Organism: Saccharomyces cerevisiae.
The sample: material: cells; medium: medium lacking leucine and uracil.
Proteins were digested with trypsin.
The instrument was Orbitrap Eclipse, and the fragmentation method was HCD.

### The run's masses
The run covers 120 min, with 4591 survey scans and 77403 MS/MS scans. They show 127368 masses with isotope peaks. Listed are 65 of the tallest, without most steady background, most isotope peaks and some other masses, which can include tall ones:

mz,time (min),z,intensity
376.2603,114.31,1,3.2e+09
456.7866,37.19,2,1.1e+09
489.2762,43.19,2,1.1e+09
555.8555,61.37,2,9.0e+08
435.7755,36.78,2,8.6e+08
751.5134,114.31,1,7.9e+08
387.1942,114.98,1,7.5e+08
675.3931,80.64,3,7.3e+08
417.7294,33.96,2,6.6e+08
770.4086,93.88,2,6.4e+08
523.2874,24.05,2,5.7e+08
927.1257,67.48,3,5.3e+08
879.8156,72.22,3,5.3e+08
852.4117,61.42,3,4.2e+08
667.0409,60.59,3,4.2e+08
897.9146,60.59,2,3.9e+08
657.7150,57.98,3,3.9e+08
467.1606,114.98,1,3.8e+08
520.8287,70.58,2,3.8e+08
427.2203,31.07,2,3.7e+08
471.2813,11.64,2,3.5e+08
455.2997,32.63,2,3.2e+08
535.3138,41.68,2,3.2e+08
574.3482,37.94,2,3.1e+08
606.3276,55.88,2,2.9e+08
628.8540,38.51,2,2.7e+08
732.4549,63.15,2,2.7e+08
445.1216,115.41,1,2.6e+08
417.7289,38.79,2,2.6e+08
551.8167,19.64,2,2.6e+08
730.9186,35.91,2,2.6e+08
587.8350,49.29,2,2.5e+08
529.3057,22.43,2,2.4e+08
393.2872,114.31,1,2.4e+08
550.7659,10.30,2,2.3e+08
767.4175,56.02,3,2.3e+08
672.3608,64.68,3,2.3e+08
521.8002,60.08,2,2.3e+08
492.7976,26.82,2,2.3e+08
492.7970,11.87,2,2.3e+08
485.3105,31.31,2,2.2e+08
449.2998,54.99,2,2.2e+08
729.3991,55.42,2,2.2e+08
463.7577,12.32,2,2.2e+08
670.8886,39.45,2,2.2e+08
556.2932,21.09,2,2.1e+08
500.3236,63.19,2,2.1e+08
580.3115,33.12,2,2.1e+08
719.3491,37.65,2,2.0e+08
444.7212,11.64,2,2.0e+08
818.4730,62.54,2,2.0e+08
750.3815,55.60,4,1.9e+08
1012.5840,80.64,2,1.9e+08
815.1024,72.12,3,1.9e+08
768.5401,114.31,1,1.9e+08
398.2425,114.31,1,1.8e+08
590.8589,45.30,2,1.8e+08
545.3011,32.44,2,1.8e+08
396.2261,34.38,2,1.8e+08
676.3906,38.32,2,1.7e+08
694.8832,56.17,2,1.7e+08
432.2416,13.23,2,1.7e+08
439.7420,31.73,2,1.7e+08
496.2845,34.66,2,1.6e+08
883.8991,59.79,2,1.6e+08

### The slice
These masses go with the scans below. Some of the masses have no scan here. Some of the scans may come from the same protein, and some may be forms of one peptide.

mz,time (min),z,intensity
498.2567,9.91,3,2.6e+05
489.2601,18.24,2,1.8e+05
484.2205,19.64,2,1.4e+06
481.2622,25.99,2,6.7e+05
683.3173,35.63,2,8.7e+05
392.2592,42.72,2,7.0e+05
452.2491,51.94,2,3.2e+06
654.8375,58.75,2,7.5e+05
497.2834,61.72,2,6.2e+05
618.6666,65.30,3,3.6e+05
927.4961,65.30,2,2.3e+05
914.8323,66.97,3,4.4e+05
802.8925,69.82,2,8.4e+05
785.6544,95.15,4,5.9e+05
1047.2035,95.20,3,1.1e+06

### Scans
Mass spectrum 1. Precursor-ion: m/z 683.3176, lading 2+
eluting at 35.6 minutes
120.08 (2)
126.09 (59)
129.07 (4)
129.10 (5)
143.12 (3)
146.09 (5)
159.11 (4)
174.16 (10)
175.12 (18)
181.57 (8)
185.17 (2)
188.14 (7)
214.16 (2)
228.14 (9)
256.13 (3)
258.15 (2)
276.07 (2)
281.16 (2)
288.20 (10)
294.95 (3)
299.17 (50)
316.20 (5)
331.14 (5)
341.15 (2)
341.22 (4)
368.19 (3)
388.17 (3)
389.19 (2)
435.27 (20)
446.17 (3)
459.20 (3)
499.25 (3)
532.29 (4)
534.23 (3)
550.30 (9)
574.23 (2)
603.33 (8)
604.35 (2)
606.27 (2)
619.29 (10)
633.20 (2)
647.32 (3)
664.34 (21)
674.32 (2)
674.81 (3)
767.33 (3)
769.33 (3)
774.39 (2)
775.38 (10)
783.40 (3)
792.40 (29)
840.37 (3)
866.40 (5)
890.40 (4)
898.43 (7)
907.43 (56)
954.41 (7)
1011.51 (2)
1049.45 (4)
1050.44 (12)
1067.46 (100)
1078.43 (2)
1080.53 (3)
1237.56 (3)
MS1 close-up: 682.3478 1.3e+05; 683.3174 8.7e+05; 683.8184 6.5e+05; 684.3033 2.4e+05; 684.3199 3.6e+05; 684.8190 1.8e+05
Ranking:
  AGK(ac)C(cam)DQNDFLR (prob. 99%)
From: Dimethyladenosine transferase (DIM1, P41819)
Ion assignments: 120.08 (F immonium) | 126.09 (K(ac)-NH3 immonium) | 129.07 (b2+) | 143.12 (K(ac) immonium) | 175.12 (y1+) | 228.14 (internal GK(ac)) | 276.07 (internal C(cam)D) | 281.16 (b3-H2O+) | 288.20 (y2+) | 299.17 (b3+) | 331.14 (internal K(ac)C(cam)) | 388.17 (internal GK(ac)C(cam)) | 435.27 (y3+) | 446.17 (internal K(ac)C(cam)D) | 459.20 (b4+) | 532.29 (y4-H2O+) | 534.23 (y8++) | 550.30 (y4+) | 574.23 (b5+) | 619.29 (y9++) | 647.32 (y5-NH3+) | 664.34 (y5+) | 674.32 (p-H2O++) | 774.39 (y6-H2O+) | 775.38 (y6-NH3+) | 792.40 (y6+) | 890.40 (y7-NH3+) | 907.43 (y7+) | 1049.45 (y8-H2O+) | 1050.44 (y8-NH3+) | 1067.46 (y8+) | 1078.43 (b9+) | 1237.56 (y9+)
Probable co-eluting peptide: ANNLNAYMDANR (2+), giving 606.27 (y5+) | 769.33 (y6+) | 840.37 (y7+) | 954.41 (y8+)

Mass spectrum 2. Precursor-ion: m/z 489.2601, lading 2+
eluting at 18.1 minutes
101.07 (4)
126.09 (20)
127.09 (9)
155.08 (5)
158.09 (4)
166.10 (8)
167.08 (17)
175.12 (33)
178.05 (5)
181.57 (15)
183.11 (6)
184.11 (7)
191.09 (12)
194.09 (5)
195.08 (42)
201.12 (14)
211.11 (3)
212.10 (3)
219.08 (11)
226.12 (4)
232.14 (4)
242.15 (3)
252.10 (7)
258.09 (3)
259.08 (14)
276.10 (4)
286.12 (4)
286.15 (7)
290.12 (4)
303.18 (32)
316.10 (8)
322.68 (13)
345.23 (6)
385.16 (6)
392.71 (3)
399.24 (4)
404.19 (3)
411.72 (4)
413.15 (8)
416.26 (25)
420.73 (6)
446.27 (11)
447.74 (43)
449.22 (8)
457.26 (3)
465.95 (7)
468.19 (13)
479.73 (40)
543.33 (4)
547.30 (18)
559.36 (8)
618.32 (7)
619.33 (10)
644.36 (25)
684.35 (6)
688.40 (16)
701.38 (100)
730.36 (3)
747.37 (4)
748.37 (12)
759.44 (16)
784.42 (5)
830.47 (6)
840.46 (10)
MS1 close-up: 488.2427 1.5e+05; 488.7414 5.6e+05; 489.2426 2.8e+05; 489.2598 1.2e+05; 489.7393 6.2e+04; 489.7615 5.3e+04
Ranking:
  M(ox)AAELTK(ac)R (prob. 99%)
From: Dimethyladenosine transferase (DIM1, P41819)
Ion assignments: 126.09 (K(ac)-NH3 immonium) | 155.08 (b2-CH4SO+) | 158.09 (y1-NH3+) | 175.12 (y1+) | 191.09 (a2+) | 219.08 (b2+) | 226.12 (b3-CH4SO+) | 290.12 (b3+) | 345.23 (y2+) | 446.27 (y3+) | 457.26 (p-CH4SO++) | 559.36 (y4+) | 688.40 (y5+) | 759.44 (y6+) | 830.47 (y7+)
Probable co-eluting peptide: QM(ox)GPMIQR (2+), giving 276.10 (b2+) | 303.18 (y2+) | 416.26 (y3+) | 547.30 (y4+) | 644.36 (y5+) | 701.38 (y6+)

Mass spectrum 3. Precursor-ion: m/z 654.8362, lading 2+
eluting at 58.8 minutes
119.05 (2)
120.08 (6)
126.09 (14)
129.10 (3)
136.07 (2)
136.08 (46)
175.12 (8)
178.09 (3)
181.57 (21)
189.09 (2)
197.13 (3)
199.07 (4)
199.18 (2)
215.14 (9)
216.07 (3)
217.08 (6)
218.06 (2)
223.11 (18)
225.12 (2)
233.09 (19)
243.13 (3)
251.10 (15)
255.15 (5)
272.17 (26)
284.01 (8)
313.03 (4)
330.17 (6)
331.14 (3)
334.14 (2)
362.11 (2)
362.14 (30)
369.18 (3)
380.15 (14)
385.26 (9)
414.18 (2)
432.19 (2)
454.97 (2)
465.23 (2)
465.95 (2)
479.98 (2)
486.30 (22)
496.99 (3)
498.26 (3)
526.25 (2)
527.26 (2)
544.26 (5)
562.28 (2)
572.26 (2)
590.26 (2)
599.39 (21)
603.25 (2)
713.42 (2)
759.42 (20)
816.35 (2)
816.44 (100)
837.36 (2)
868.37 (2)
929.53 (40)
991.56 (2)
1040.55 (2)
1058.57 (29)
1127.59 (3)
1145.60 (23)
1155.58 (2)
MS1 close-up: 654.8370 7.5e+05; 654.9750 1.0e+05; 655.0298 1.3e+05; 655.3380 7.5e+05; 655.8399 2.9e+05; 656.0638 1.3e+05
Ranking:
  YSELGC(cam)LTLPR (prob. 99%)
From: Protein ECM25 (ECM25, P32525)
Ion assignments: 136.08 (Y immonium) | 175.12 (y1+) | 189.09 (internal SE-CO) | 197.13 (internal LT-H2O) | 199.07 (internal SE-H2O) | 215.14 (internal LT) | 217.08 (internal SE) | 218.06 (internal GC(cam)) | 223.11 (a2+) | 225.12 (internal EL-H2O) | 233.09 (b2-H2O+) | 243.13 (internal EL) | 251.10 (b2+) | 255.15 (y2-NH3+) | 272.17 (y2+) | 330.17 (internal SEL) | 331.14 (internal LGC(cam)) | 362.14 (b3-H2O+) | 380.15 (b3+) | 385.26 (y3+) | 432.19 (internal GC(cam)LT) | 486.30 (y4+) | 599.39 (y5+) | 759.42 (y6+) | 816.44 (y7+) | 929.53 (y8+) | 1040.55 (y9-H2O+) | 1058.57 (y9+) | 1127.59 (y10-H2O+) | 1145.60 (y10+)

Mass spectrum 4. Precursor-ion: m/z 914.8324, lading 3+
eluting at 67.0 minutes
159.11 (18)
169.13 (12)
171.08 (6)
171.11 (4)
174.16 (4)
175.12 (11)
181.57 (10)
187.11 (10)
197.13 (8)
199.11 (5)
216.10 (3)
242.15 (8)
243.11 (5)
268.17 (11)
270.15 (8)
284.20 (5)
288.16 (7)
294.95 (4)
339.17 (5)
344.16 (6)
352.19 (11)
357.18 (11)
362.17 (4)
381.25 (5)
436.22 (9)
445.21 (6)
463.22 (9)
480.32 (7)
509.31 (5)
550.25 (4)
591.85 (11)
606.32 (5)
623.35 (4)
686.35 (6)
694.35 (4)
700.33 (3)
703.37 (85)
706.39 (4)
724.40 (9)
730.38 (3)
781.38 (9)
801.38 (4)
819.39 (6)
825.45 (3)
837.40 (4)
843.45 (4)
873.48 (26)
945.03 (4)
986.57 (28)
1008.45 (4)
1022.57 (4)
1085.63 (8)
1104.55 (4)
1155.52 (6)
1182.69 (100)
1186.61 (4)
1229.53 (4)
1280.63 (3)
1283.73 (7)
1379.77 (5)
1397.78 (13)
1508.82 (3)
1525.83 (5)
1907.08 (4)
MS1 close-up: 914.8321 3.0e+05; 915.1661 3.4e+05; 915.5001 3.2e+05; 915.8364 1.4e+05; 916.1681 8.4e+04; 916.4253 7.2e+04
Ranking:
  SVTSPTYTPVALQNTPVLK(ac)PK(ac)SSSR (prob. 90%)
From: Protein ECM25 (ECM25, P32525)
Ion assignments: 159.11 (a2+) | 169.13 (internal PV-CO) | 171.11 (internal VA) | 175.12 (y1+) | 187.11 (b2+) | 197.13 (internal PV) | 199.11 (internal PT) | 216.10 (internal NT) | 242.15 (internal LQ) | 243.11 (internal QN) | 268.17 (internal K(ac)P) | 270.15 (b3-H2O+) | 284.20 (internal LK(ac)) | 288.16 (b3+) | 344.16 (internal PTY-H2O) | 352.19 (y6++) | 357.18 (b4-H2O+) | 362.17 (internal PTY) | 381.25 (internal LK(ac)P) | 436.22 (y4+) | 463.22 (internal PTYT) | 480.32 (internal PVLK(ac)) | 509.31 (internal PVALQ) | 591.85 (y10++) | 606.32 (y5+) | 623.35 (internal PVALQN) | 686.35 (y6-NH3+) | 703.37 (y6+) | 819.39 (b8-H2O+) | 837.40 (b8+) | 873.48 (y7+) | 945.03 (y17-NH3++) | 986.57 (y8+) | 1085.63 (y9+) | 1104.55 (b11+) | 1182.69 (y10+) | 1283.73 (y11+) | 1379.77 (y12-H2O+) | 1397.78 (y12+) | 1508.82 (y13-NH3+) | 1525.83 (y13+)

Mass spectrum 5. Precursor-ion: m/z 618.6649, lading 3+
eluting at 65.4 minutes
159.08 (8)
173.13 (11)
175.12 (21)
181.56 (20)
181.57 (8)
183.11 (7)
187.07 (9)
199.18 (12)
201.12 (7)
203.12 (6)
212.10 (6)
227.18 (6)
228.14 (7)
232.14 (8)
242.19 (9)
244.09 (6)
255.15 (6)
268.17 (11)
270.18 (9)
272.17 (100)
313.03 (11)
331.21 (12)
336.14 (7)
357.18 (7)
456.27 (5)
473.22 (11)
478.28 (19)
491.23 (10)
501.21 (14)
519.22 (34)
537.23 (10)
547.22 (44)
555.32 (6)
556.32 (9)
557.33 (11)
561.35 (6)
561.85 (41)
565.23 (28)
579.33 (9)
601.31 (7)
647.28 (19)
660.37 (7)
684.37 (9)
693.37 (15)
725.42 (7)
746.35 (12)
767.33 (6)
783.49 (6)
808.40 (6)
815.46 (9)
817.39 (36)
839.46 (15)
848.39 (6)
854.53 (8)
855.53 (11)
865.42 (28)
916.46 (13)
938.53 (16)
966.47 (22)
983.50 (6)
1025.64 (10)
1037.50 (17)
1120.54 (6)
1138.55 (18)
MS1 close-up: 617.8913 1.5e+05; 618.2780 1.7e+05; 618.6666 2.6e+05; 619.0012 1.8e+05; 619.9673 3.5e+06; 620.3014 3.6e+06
Ranking:
  ILEQAK(ac)NVVAVEMDPR (prob. 99%)
From: Dimethyladenosine transferase (DIM1, P41819)
Ion assignments: 175.12 (y1+) | 199.18 (a2+) | 227.18 (b2+) | 255.15 (y2-NH3+) | 270.18 (internal VVA) | 272.17 (y2+) | 501.21 (y4-NH3+) | 555.32 (b5+) | 647.28 (y5+) | 660.37 (b12-NH3++) | 725.42 (b6+) | 746.35 (y6+) | 817.39 (y7+) | 839.46 (b7+) | 916.46 (y8+) | 938.53 (b8+)

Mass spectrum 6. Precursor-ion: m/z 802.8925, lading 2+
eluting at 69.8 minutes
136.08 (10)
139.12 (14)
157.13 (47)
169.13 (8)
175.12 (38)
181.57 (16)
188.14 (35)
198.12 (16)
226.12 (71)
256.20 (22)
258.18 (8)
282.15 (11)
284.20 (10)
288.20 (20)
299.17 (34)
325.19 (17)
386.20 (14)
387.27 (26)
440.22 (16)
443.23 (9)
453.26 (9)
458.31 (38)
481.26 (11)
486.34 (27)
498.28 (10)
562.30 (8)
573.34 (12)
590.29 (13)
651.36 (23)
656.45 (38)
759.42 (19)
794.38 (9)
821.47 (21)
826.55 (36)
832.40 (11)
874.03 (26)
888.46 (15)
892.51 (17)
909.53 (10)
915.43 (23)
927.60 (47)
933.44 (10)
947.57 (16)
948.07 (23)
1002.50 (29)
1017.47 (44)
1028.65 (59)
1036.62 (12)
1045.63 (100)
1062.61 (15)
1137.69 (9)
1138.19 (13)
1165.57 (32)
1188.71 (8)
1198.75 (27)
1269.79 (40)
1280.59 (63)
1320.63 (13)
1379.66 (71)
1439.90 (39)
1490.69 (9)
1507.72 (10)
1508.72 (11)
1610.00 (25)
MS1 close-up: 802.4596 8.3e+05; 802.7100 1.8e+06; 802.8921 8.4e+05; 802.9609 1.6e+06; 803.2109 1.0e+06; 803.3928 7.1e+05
Ranking:
  PQVDYNEWDGLLR (prob. 99%)
From: Dimethyladenosine transferase (DIM1, P41819)
Ion assignments: 136.08 (Y immonium) | 175.12 (y1+) | 198.12 (a2+) | 226.12 (b2+) | 284.20 (internal GLL) | 288.20 (y2+) | 325.19 (b3+) | 440.22 (b4+) | 458.31 (y4+) | 573.34 (y5+) | 759.42 (y6+) | 794.38 (p-NH3++) | 888.46 (y7+) | 1002.50 (y8+) | 1165.57 (y9+) | 1280.59 (y10+) | 1379.66 (y11+) | 1490.69 (y12-NH3+) | 1507.72 (y12+) | 1508.72 (y12+ isotope)

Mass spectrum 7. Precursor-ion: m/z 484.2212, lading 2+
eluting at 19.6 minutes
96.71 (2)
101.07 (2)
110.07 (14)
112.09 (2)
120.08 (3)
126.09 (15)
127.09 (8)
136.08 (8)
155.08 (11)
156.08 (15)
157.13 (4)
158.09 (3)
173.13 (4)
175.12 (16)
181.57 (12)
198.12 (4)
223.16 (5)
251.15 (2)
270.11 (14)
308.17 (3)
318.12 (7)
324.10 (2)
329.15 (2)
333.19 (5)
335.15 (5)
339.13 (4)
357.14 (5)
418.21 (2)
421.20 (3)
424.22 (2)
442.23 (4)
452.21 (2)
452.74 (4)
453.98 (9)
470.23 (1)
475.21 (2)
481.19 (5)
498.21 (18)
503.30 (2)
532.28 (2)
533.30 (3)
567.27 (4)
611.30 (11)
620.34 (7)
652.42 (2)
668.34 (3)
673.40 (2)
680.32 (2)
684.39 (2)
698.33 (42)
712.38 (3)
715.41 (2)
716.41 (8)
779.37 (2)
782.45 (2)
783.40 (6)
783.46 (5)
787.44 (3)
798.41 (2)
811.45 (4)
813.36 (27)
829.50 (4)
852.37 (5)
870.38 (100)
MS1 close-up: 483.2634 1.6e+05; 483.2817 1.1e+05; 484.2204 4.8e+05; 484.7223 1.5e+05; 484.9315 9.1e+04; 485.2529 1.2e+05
Ranking:
  PGDSLYC(cam)R (prob. 99%)
From: Dimethyladenosine transferase (DIM1, P41819)
Ion assignments: 112.09 (R-NH3 immonium) | 127.09 (a2+) | 136.08 (Y immonium) | 155.08 (b2+) | 158.09 (y1-NH3+) | 175.12 (y1+) | 270.11 (b3+) | 318.12 (y2-NH3+) | 324.10 (internal YC(cam)) | 329.15 (a4+) | 335.15 (y2+) | 339.13 (b4-H2O+) | 357.14 (b4+) | 442.23 (a5+) | 452.21 (b5-H2O+) | 470.23 (b5+) | 475.21 (p-H2O++) | 481.19 (y3-NH3+) | 498.21 (y3+) | 611.30 (y4+) | 680.32 (y5-H2O+) | 698.33 (y5+) | 813.36 (y6+) | 852.37 (y7-H2O+) | 870.38 (y7+)

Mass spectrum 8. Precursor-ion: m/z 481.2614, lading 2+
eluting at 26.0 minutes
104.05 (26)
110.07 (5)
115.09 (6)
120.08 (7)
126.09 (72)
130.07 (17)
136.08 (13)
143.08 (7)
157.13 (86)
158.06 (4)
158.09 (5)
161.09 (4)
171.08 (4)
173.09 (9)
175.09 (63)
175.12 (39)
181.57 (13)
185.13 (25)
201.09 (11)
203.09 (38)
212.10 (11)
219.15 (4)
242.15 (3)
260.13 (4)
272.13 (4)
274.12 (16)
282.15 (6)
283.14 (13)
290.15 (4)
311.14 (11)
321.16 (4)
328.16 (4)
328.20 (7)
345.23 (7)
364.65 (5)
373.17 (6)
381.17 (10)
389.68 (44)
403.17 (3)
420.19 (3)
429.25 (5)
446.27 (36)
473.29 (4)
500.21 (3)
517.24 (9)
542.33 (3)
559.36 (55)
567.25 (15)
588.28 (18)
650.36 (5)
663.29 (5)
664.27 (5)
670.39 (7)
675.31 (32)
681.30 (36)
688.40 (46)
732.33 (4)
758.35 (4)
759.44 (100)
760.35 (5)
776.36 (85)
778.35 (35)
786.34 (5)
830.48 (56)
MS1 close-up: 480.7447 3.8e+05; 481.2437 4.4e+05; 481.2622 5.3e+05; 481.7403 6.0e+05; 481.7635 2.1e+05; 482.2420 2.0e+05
Against scan 2, this peptide measures about 16.00 Da lighter. Recurring here: scan 2's y1+, y2+, y3+, y4+, y5+, y6+ and y7+. Moved by the same mass: that scan's b2+ to 203.09, b3+ to 274.12.
Ranking:
  MAAELTK(ac)R (prob. 99%)
From: Dimethyladenosine transferase (DIM1, P41819)
Ion assignments: 104.05 (M immonium) | 115.09 (internal AA-CO) | 126.09 (K(ac)-NH3 immonium) | 143.08 (internal AA) | 158.09 (y1-NH3+) | 173.09 (internal AE-CO) | 175.09 (a2+) | 175.12 (y1+) | 201.09 (internal AE) | 203.09 (b2+) | 272.13 (internal AAE) | 274.12 (b3+) | 328.20 (y2-NH3+) | 345.23 (y2+) | 403.17 (b4+) | 429.25 (y3-NH3+) | 446.27 (y3+) | 542.33 (y4-NH3+) | 559.36 (y4+) | 670.39 (y5-H2O+) | 688.40 (y5+) | 759.44 (y6+) | 830.48 (y7+)

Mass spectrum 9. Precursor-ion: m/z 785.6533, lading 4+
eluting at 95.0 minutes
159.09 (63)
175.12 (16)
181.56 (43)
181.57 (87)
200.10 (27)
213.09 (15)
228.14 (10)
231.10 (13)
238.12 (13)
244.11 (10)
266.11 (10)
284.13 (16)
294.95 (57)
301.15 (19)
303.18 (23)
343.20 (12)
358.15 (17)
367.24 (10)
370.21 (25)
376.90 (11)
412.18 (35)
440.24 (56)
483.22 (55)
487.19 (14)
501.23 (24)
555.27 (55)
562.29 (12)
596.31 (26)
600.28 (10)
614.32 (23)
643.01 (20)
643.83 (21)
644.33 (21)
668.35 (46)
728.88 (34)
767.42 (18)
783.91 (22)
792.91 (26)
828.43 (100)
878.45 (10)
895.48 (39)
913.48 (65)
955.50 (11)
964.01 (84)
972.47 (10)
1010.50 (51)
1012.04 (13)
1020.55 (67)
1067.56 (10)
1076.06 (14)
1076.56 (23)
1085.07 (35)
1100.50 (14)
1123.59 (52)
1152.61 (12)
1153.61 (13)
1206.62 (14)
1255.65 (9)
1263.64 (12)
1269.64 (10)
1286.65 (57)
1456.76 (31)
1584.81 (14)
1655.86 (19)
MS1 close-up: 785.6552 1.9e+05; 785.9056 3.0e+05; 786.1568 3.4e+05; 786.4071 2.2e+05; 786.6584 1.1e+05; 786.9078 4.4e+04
Ranking:
  ETAQAINGWELTK(ac)AQK(ac)YLDQVLDHQR (prob. 90%)
From: Large ribosomal subunit protein uL22B (RPL17B, P46990)
Ion assignments: 159.09 (W immonium) | 175.12 (y1+) | 200.10 (internal AQ) | 213.09 (b2-H2O+) | 228.14 (internal IN) | 231.10 (b2+) | 244.11 (internal GW) | 284.13 (b3-H2O+) | 301.15 (internal TAQ) | 303.18 (y2+) | 343.20 (internal TK(ac)A) | 358.15 (internal NGW) | 370.21 (internal K(ac)AQ) | 412.18 (b4-H2O+) | 440.24 (y3+) | 483.22 (b5-H2O+) | 487.19 (internal NGWE) | 501.23 (b5+) | 555.27 (y4+) | 562.29 (y9++) | 596.31 (b6-H2O+) | 614.32 (b6+) | 643.01 (y15+++) | 643.83 (y10++) | 644.33 (y10++ isotope) | 668.35 (y5+) | 728.88 (y11++) | 767.42 (y6+) | 783.91 (y12-H2O++) | 792.91 (y12++) | 828.43 (y13++) | 878.45 (y7-NH3+) | 895.48 (y7+) | 913.48 (y14++) | 955.50 (y15-NH3++) | 964.01 (y15++) | 1010.50 (y8+) | 1012.04 (y16-NH3++) | 1020.55 (y16++) | 1076.06 (y17-H2O++) | 1076.56 (y17-NH3++) | 1085.07 (y17++) | 1100.50 (b10+) | 1123.59 (y9+) | 1206.62 (y19++) | 1263.64 (y20++) | 1269.64 (y10-NH3+) | 1286.65 (y10+) | 1456.76 (y11+) | 1584.81 (y12+) | 1655.86 (y13+)

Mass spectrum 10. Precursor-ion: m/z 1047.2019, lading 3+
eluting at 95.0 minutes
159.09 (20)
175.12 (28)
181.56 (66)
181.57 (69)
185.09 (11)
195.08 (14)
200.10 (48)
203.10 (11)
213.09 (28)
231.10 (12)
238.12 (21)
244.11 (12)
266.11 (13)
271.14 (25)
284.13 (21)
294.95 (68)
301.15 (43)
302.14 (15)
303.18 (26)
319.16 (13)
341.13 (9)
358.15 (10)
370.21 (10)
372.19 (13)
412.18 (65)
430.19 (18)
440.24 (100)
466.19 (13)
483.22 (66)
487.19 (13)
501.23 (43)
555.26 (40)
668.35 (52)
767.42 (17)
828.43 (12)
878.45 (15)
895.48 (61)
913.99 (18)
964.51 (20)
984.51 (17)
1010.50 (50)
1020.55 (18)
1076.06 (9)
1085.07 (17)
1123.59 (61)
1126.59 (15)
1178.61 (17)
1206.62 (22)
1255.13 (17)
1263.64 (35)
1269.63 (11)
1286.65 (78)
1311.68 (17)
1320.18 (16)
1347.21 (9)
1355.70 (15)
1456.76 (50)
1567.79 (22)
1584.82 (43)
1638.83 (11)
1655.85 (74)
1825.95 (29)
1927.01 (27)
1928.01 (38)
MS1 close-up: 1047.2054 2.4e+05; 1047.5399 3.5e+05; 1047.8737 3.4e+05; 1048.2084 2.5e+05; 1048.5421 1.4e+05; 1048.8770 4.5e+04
Same neutral mass as scan 9, at another charge and at about the same time. The peaks in common include that scan's y11+, y12+, y13+, y13++, y16++, y17++, y19++ and y20++.
Ranking:
  ETAQAINGWELTK(ac)AQK(ac)YLDQVLDHQR (prob. 90%)
From: Large ribosomal subunit protein uL22B (RPL17B, P46990)
Ion assignments: 159.09 (W immonium) | 175.12 (y1+) | 200.10 (internal AQ) | 203.10 (a2+) | 213.09 (b2-H2O+) | 231.10 (b2+) | 244.11 (internal GW) | 271.14 (internal AQA) | 284.13 (b3-H2O+) | 301.15 (internal TAQ) | 302.14 (b3+) | 303.18 (y2+) | 358.15 (internal NGW) | 370.21 (internal K(ac)AQ) | 372.19 (internal TAQA) | 412.18 (b4-H2O+) | 430.19 (b4+) | 440.24 (y3+) | 483.22 (b5-H2O+) | 487.19 (internal NGWE) | 501.23 (b5+) | 555.26 (y4+) | 668.35 (y5+) | 767.42 (y6+) | 828.43 (y13++) | 878.45 (y7-NH3+) | 895.48 (y7+) | 1010.50 (y8+) | 1020.55 (y16++) | 1076.06 (y17-H2O++) | 1085.07 (y17++) | 1123.59 (y9+) | 1206.62 (y19++) | 1255.13 (y20-NH3++) | 1263.64 (y20++) | 1269.63 (y10-NH3+) | 1286.65 (y10+) | 1311.68 (y21-NH3++) | 1320.18 (y21++) | 1355.70 (y22++) | 1456.76 (y11+) | 1567.79 (y12-NH3+) | 1584.82 (y12+) | 1638.83 (y13-NH3+) | 1655.85 (y13+) | 1825.95 (y14+) | 1927.01 (y15+) | 1928.01 (y15+ isotope)

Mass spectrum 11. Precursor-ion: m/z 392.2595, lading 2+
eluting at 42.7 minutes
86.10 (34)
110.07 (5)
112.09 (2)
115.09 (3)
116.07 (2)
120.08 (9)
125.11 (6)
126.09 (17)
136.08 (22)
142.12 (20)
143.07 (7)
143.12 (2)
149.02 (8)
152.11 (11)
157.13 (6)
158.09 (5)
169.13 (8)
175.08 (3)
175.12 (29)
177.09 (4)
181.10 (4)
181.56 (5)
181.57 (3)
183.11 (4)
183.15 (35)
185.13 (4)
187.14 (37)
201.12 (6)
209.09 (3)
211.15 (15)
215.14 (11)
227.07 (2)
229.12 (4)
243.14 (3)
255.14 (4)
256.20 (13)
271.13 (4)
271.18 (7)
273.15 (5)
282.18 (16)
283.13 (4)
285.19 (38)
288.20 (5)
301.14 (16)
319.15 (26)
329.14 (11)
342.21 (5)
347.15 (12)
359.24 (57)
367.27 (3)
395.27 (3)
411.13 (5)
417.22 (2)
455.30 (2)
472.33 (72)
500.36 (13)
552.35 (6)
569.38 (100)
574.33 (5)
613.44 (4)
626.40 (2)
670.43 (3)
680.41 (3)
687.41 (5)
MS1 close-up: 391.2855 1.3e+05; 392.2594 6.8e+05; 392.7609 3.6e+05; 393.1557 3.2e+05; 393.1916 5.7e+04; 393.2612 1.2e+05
Ranking:
  LTPLAIR (prob. 99%)
From: Protein ECM25 (ECM25, P32525)
Ion assignments: 86.10 (L/I immonium) | 112.09 (R-NH3 immonium) | 157.13 (internal LA-CO) | 158.09 (y1-NH3+) | 175.12 (y1+) | 183.15 (internal PL-CO) | 185.13 (internal LA) | 187.14 (a2+) | 211.15 (internal PL) | 215.14 (b2+) | 271.18 (y2-NH3+) | 282.18 (internal PLA) | 285.19 (y5++) | 288.20 (y2+) | 342.21 (y3-NH3+) | 359.24 (y3+) | 395.27 (internal PLAI) | 455.30 (y4-NH3+) | 472.33 (y4+) | 552.35 (y5-NH3+) | 569.38 (y5+) | 670.43 (y6+)

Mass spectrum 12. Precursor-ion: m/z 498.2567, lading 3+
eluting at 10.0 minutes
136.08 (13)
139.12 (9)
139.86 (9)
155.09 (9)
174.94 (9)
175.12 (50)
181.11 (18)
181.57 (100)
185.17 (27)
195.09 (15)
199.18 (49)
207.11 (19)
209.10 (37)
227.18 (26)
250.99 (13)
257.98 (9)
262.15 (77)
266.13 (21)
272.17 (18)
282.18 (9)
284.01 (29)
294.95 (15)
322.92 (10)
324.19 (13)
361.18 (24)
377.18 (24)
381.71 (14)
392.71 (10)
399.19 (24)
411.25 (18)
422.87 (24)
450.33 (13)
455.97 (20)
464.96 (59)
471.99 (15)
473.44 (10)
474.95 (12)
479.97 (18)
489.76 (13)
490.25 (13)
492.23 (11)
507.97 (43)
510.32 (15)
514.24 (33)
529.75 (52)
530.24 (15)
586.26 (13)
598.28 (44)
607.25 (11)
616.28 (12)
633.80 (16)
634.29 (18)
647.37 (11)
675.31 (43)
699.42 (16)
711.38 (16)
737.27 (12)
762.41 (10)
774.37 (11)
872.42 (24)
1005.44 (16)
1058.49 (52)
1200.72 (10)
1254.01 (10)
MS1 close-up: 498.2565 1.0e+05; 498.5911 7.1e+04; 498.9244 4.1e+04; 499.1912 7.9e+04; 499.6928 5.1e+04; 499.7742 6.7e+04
Ranking:
  IIAHGESTK(ac)HDSR (prob. 99%)
From: Protein ECM25 (ECM25, P32525)
Ion assignments: 175.12 (y1+) | 199.18 (a2+) | 227.18 (b2+) | 262.15 (y2+) | 266.13 (internal AHG) | 377.18 (y3+) | 399.19 (y10+++) | 422.87 (y11+++) | 492.23 (y8-H2O++) | 514.24 (y4+) | 529.75 (y9++) | 598.28 (y10++) | 633.80 (y11++) | 634.29 (y11++ isotope) | 872.42 (y7+) | 1058.49 (y9+)

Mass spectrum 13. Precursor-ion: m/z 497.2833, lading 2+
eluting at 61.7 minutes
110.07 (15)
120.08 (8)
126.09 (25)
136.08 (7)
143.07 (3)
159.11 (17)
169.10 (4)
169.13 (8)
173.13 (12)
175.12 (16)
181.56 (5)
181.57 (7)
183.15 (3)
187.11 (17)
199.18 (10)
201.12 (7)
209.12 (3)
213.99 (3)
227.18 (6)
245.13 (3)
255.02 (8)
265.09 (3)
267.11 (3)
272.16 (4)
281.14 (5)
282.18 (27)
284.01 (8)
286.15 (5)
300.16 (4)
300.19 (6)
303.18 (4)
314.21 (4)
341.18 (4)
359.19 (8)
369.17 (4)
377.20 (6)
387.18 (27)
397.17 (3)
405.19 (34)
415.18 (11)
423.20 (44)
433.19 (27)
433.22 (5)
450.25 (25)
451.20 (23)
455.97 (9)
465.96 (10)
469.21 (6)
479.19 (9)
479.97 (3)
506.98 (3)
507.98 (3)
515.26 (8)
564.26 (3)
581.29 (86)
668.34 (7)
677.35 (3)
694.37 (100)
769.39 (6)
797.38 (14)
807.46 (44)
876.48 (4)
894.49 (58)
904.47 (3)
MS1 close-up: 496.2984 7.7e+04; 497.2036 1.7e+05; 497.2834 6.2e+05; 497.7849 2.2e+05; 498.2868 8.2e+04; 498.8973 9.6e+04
Ranking:
  VSILMFQR (prob. 99%)
From: Dimethyladenosine transferase (DIM1, P41819)
Ion assignments: 120.08 (F immonium) | 159.11 (a2+) | 169.10 (b2-H2O+) | 173.13 (internal SI-CO) | 175.12 (y1+) | 187.11 (b2+) | 199.18 (internal IL-CO) | 201.12 (internal SI) | 227.18 (internal IL) | 245.13 (internal LM) | 282.18 (b3-H2O+) | 286.15 (y2-NH3+) | 300.19 (b3+) | 303.18 (y2+) | 314.21 (internal SIL) | 433.22 (y3-NH3+) | 450.25 (y3+) | 564.26 (y4-NH3+) | 581.29 (y4+) | 677.35 (y5-NH3+) | 694.37 (y5+) | 807.46 (y6+) | 876.48 (y7-H2O+) | 894.49 (y7+)

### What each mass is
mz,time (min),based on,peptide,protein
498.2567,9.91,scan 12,IIAHGESTK(ac)HDSR,ECM25
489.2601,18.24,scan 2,M(ox)AAELTK(ac)R,DIM1
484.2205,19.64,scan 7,PGDSLYC(cam)R,DIM1
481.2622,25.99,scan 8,MAAELTK(ac)R,DIM1
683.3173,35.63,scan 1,AGK(ac)C(cam)DQNDFLR,DIM1
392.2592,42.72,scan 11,LTPLAIR,ECM25
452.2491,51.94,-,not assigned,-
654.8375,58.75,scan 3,YSELGC(cam)LTLPR,ECM25
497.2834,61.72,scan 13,VSILMFQR,DIM1
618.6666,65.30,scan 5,ILEQAK(ac)NVVAVEMDPR,DIM1
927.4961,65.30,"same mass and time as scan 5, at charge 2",ILEQAK(ac)NVVAVEMDPR,DIM1
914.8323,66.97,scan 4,SVTSPTYTPVALQNTPVLK(ac)PK(ac)SSSR,ECM25
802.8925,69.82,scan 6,PQVDYNEWDGLLR,DIM1
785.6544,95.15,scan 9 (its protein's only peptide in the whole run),ETAQAINGWELTK(ac)AQK(ac)YLDQVLDHQR,RPL17B (rests on one peptide)
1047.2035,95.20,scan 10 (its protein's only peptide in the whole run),ETAQAINGWELTK(ac)AQK(ac)YLDQVLDHQR,RPL17B (rests on one peptide)

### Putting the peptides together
- Scans 1, 2, 5, 6, 7, 8 and 13: 6 peptides of Dimethyladenosine transferase (DIM1, P41819). These scans cover residues 74-97, 150-157, 167-174, 216-228 and 295-305 of its 318 residues.
- Scans 3, 4, 11 and 12: 4 peptides of Protein ECM25 (ECM25, P32525). These scans cover residues 183-189, 306-318, 389-399 and 408-432 of its 599 residues.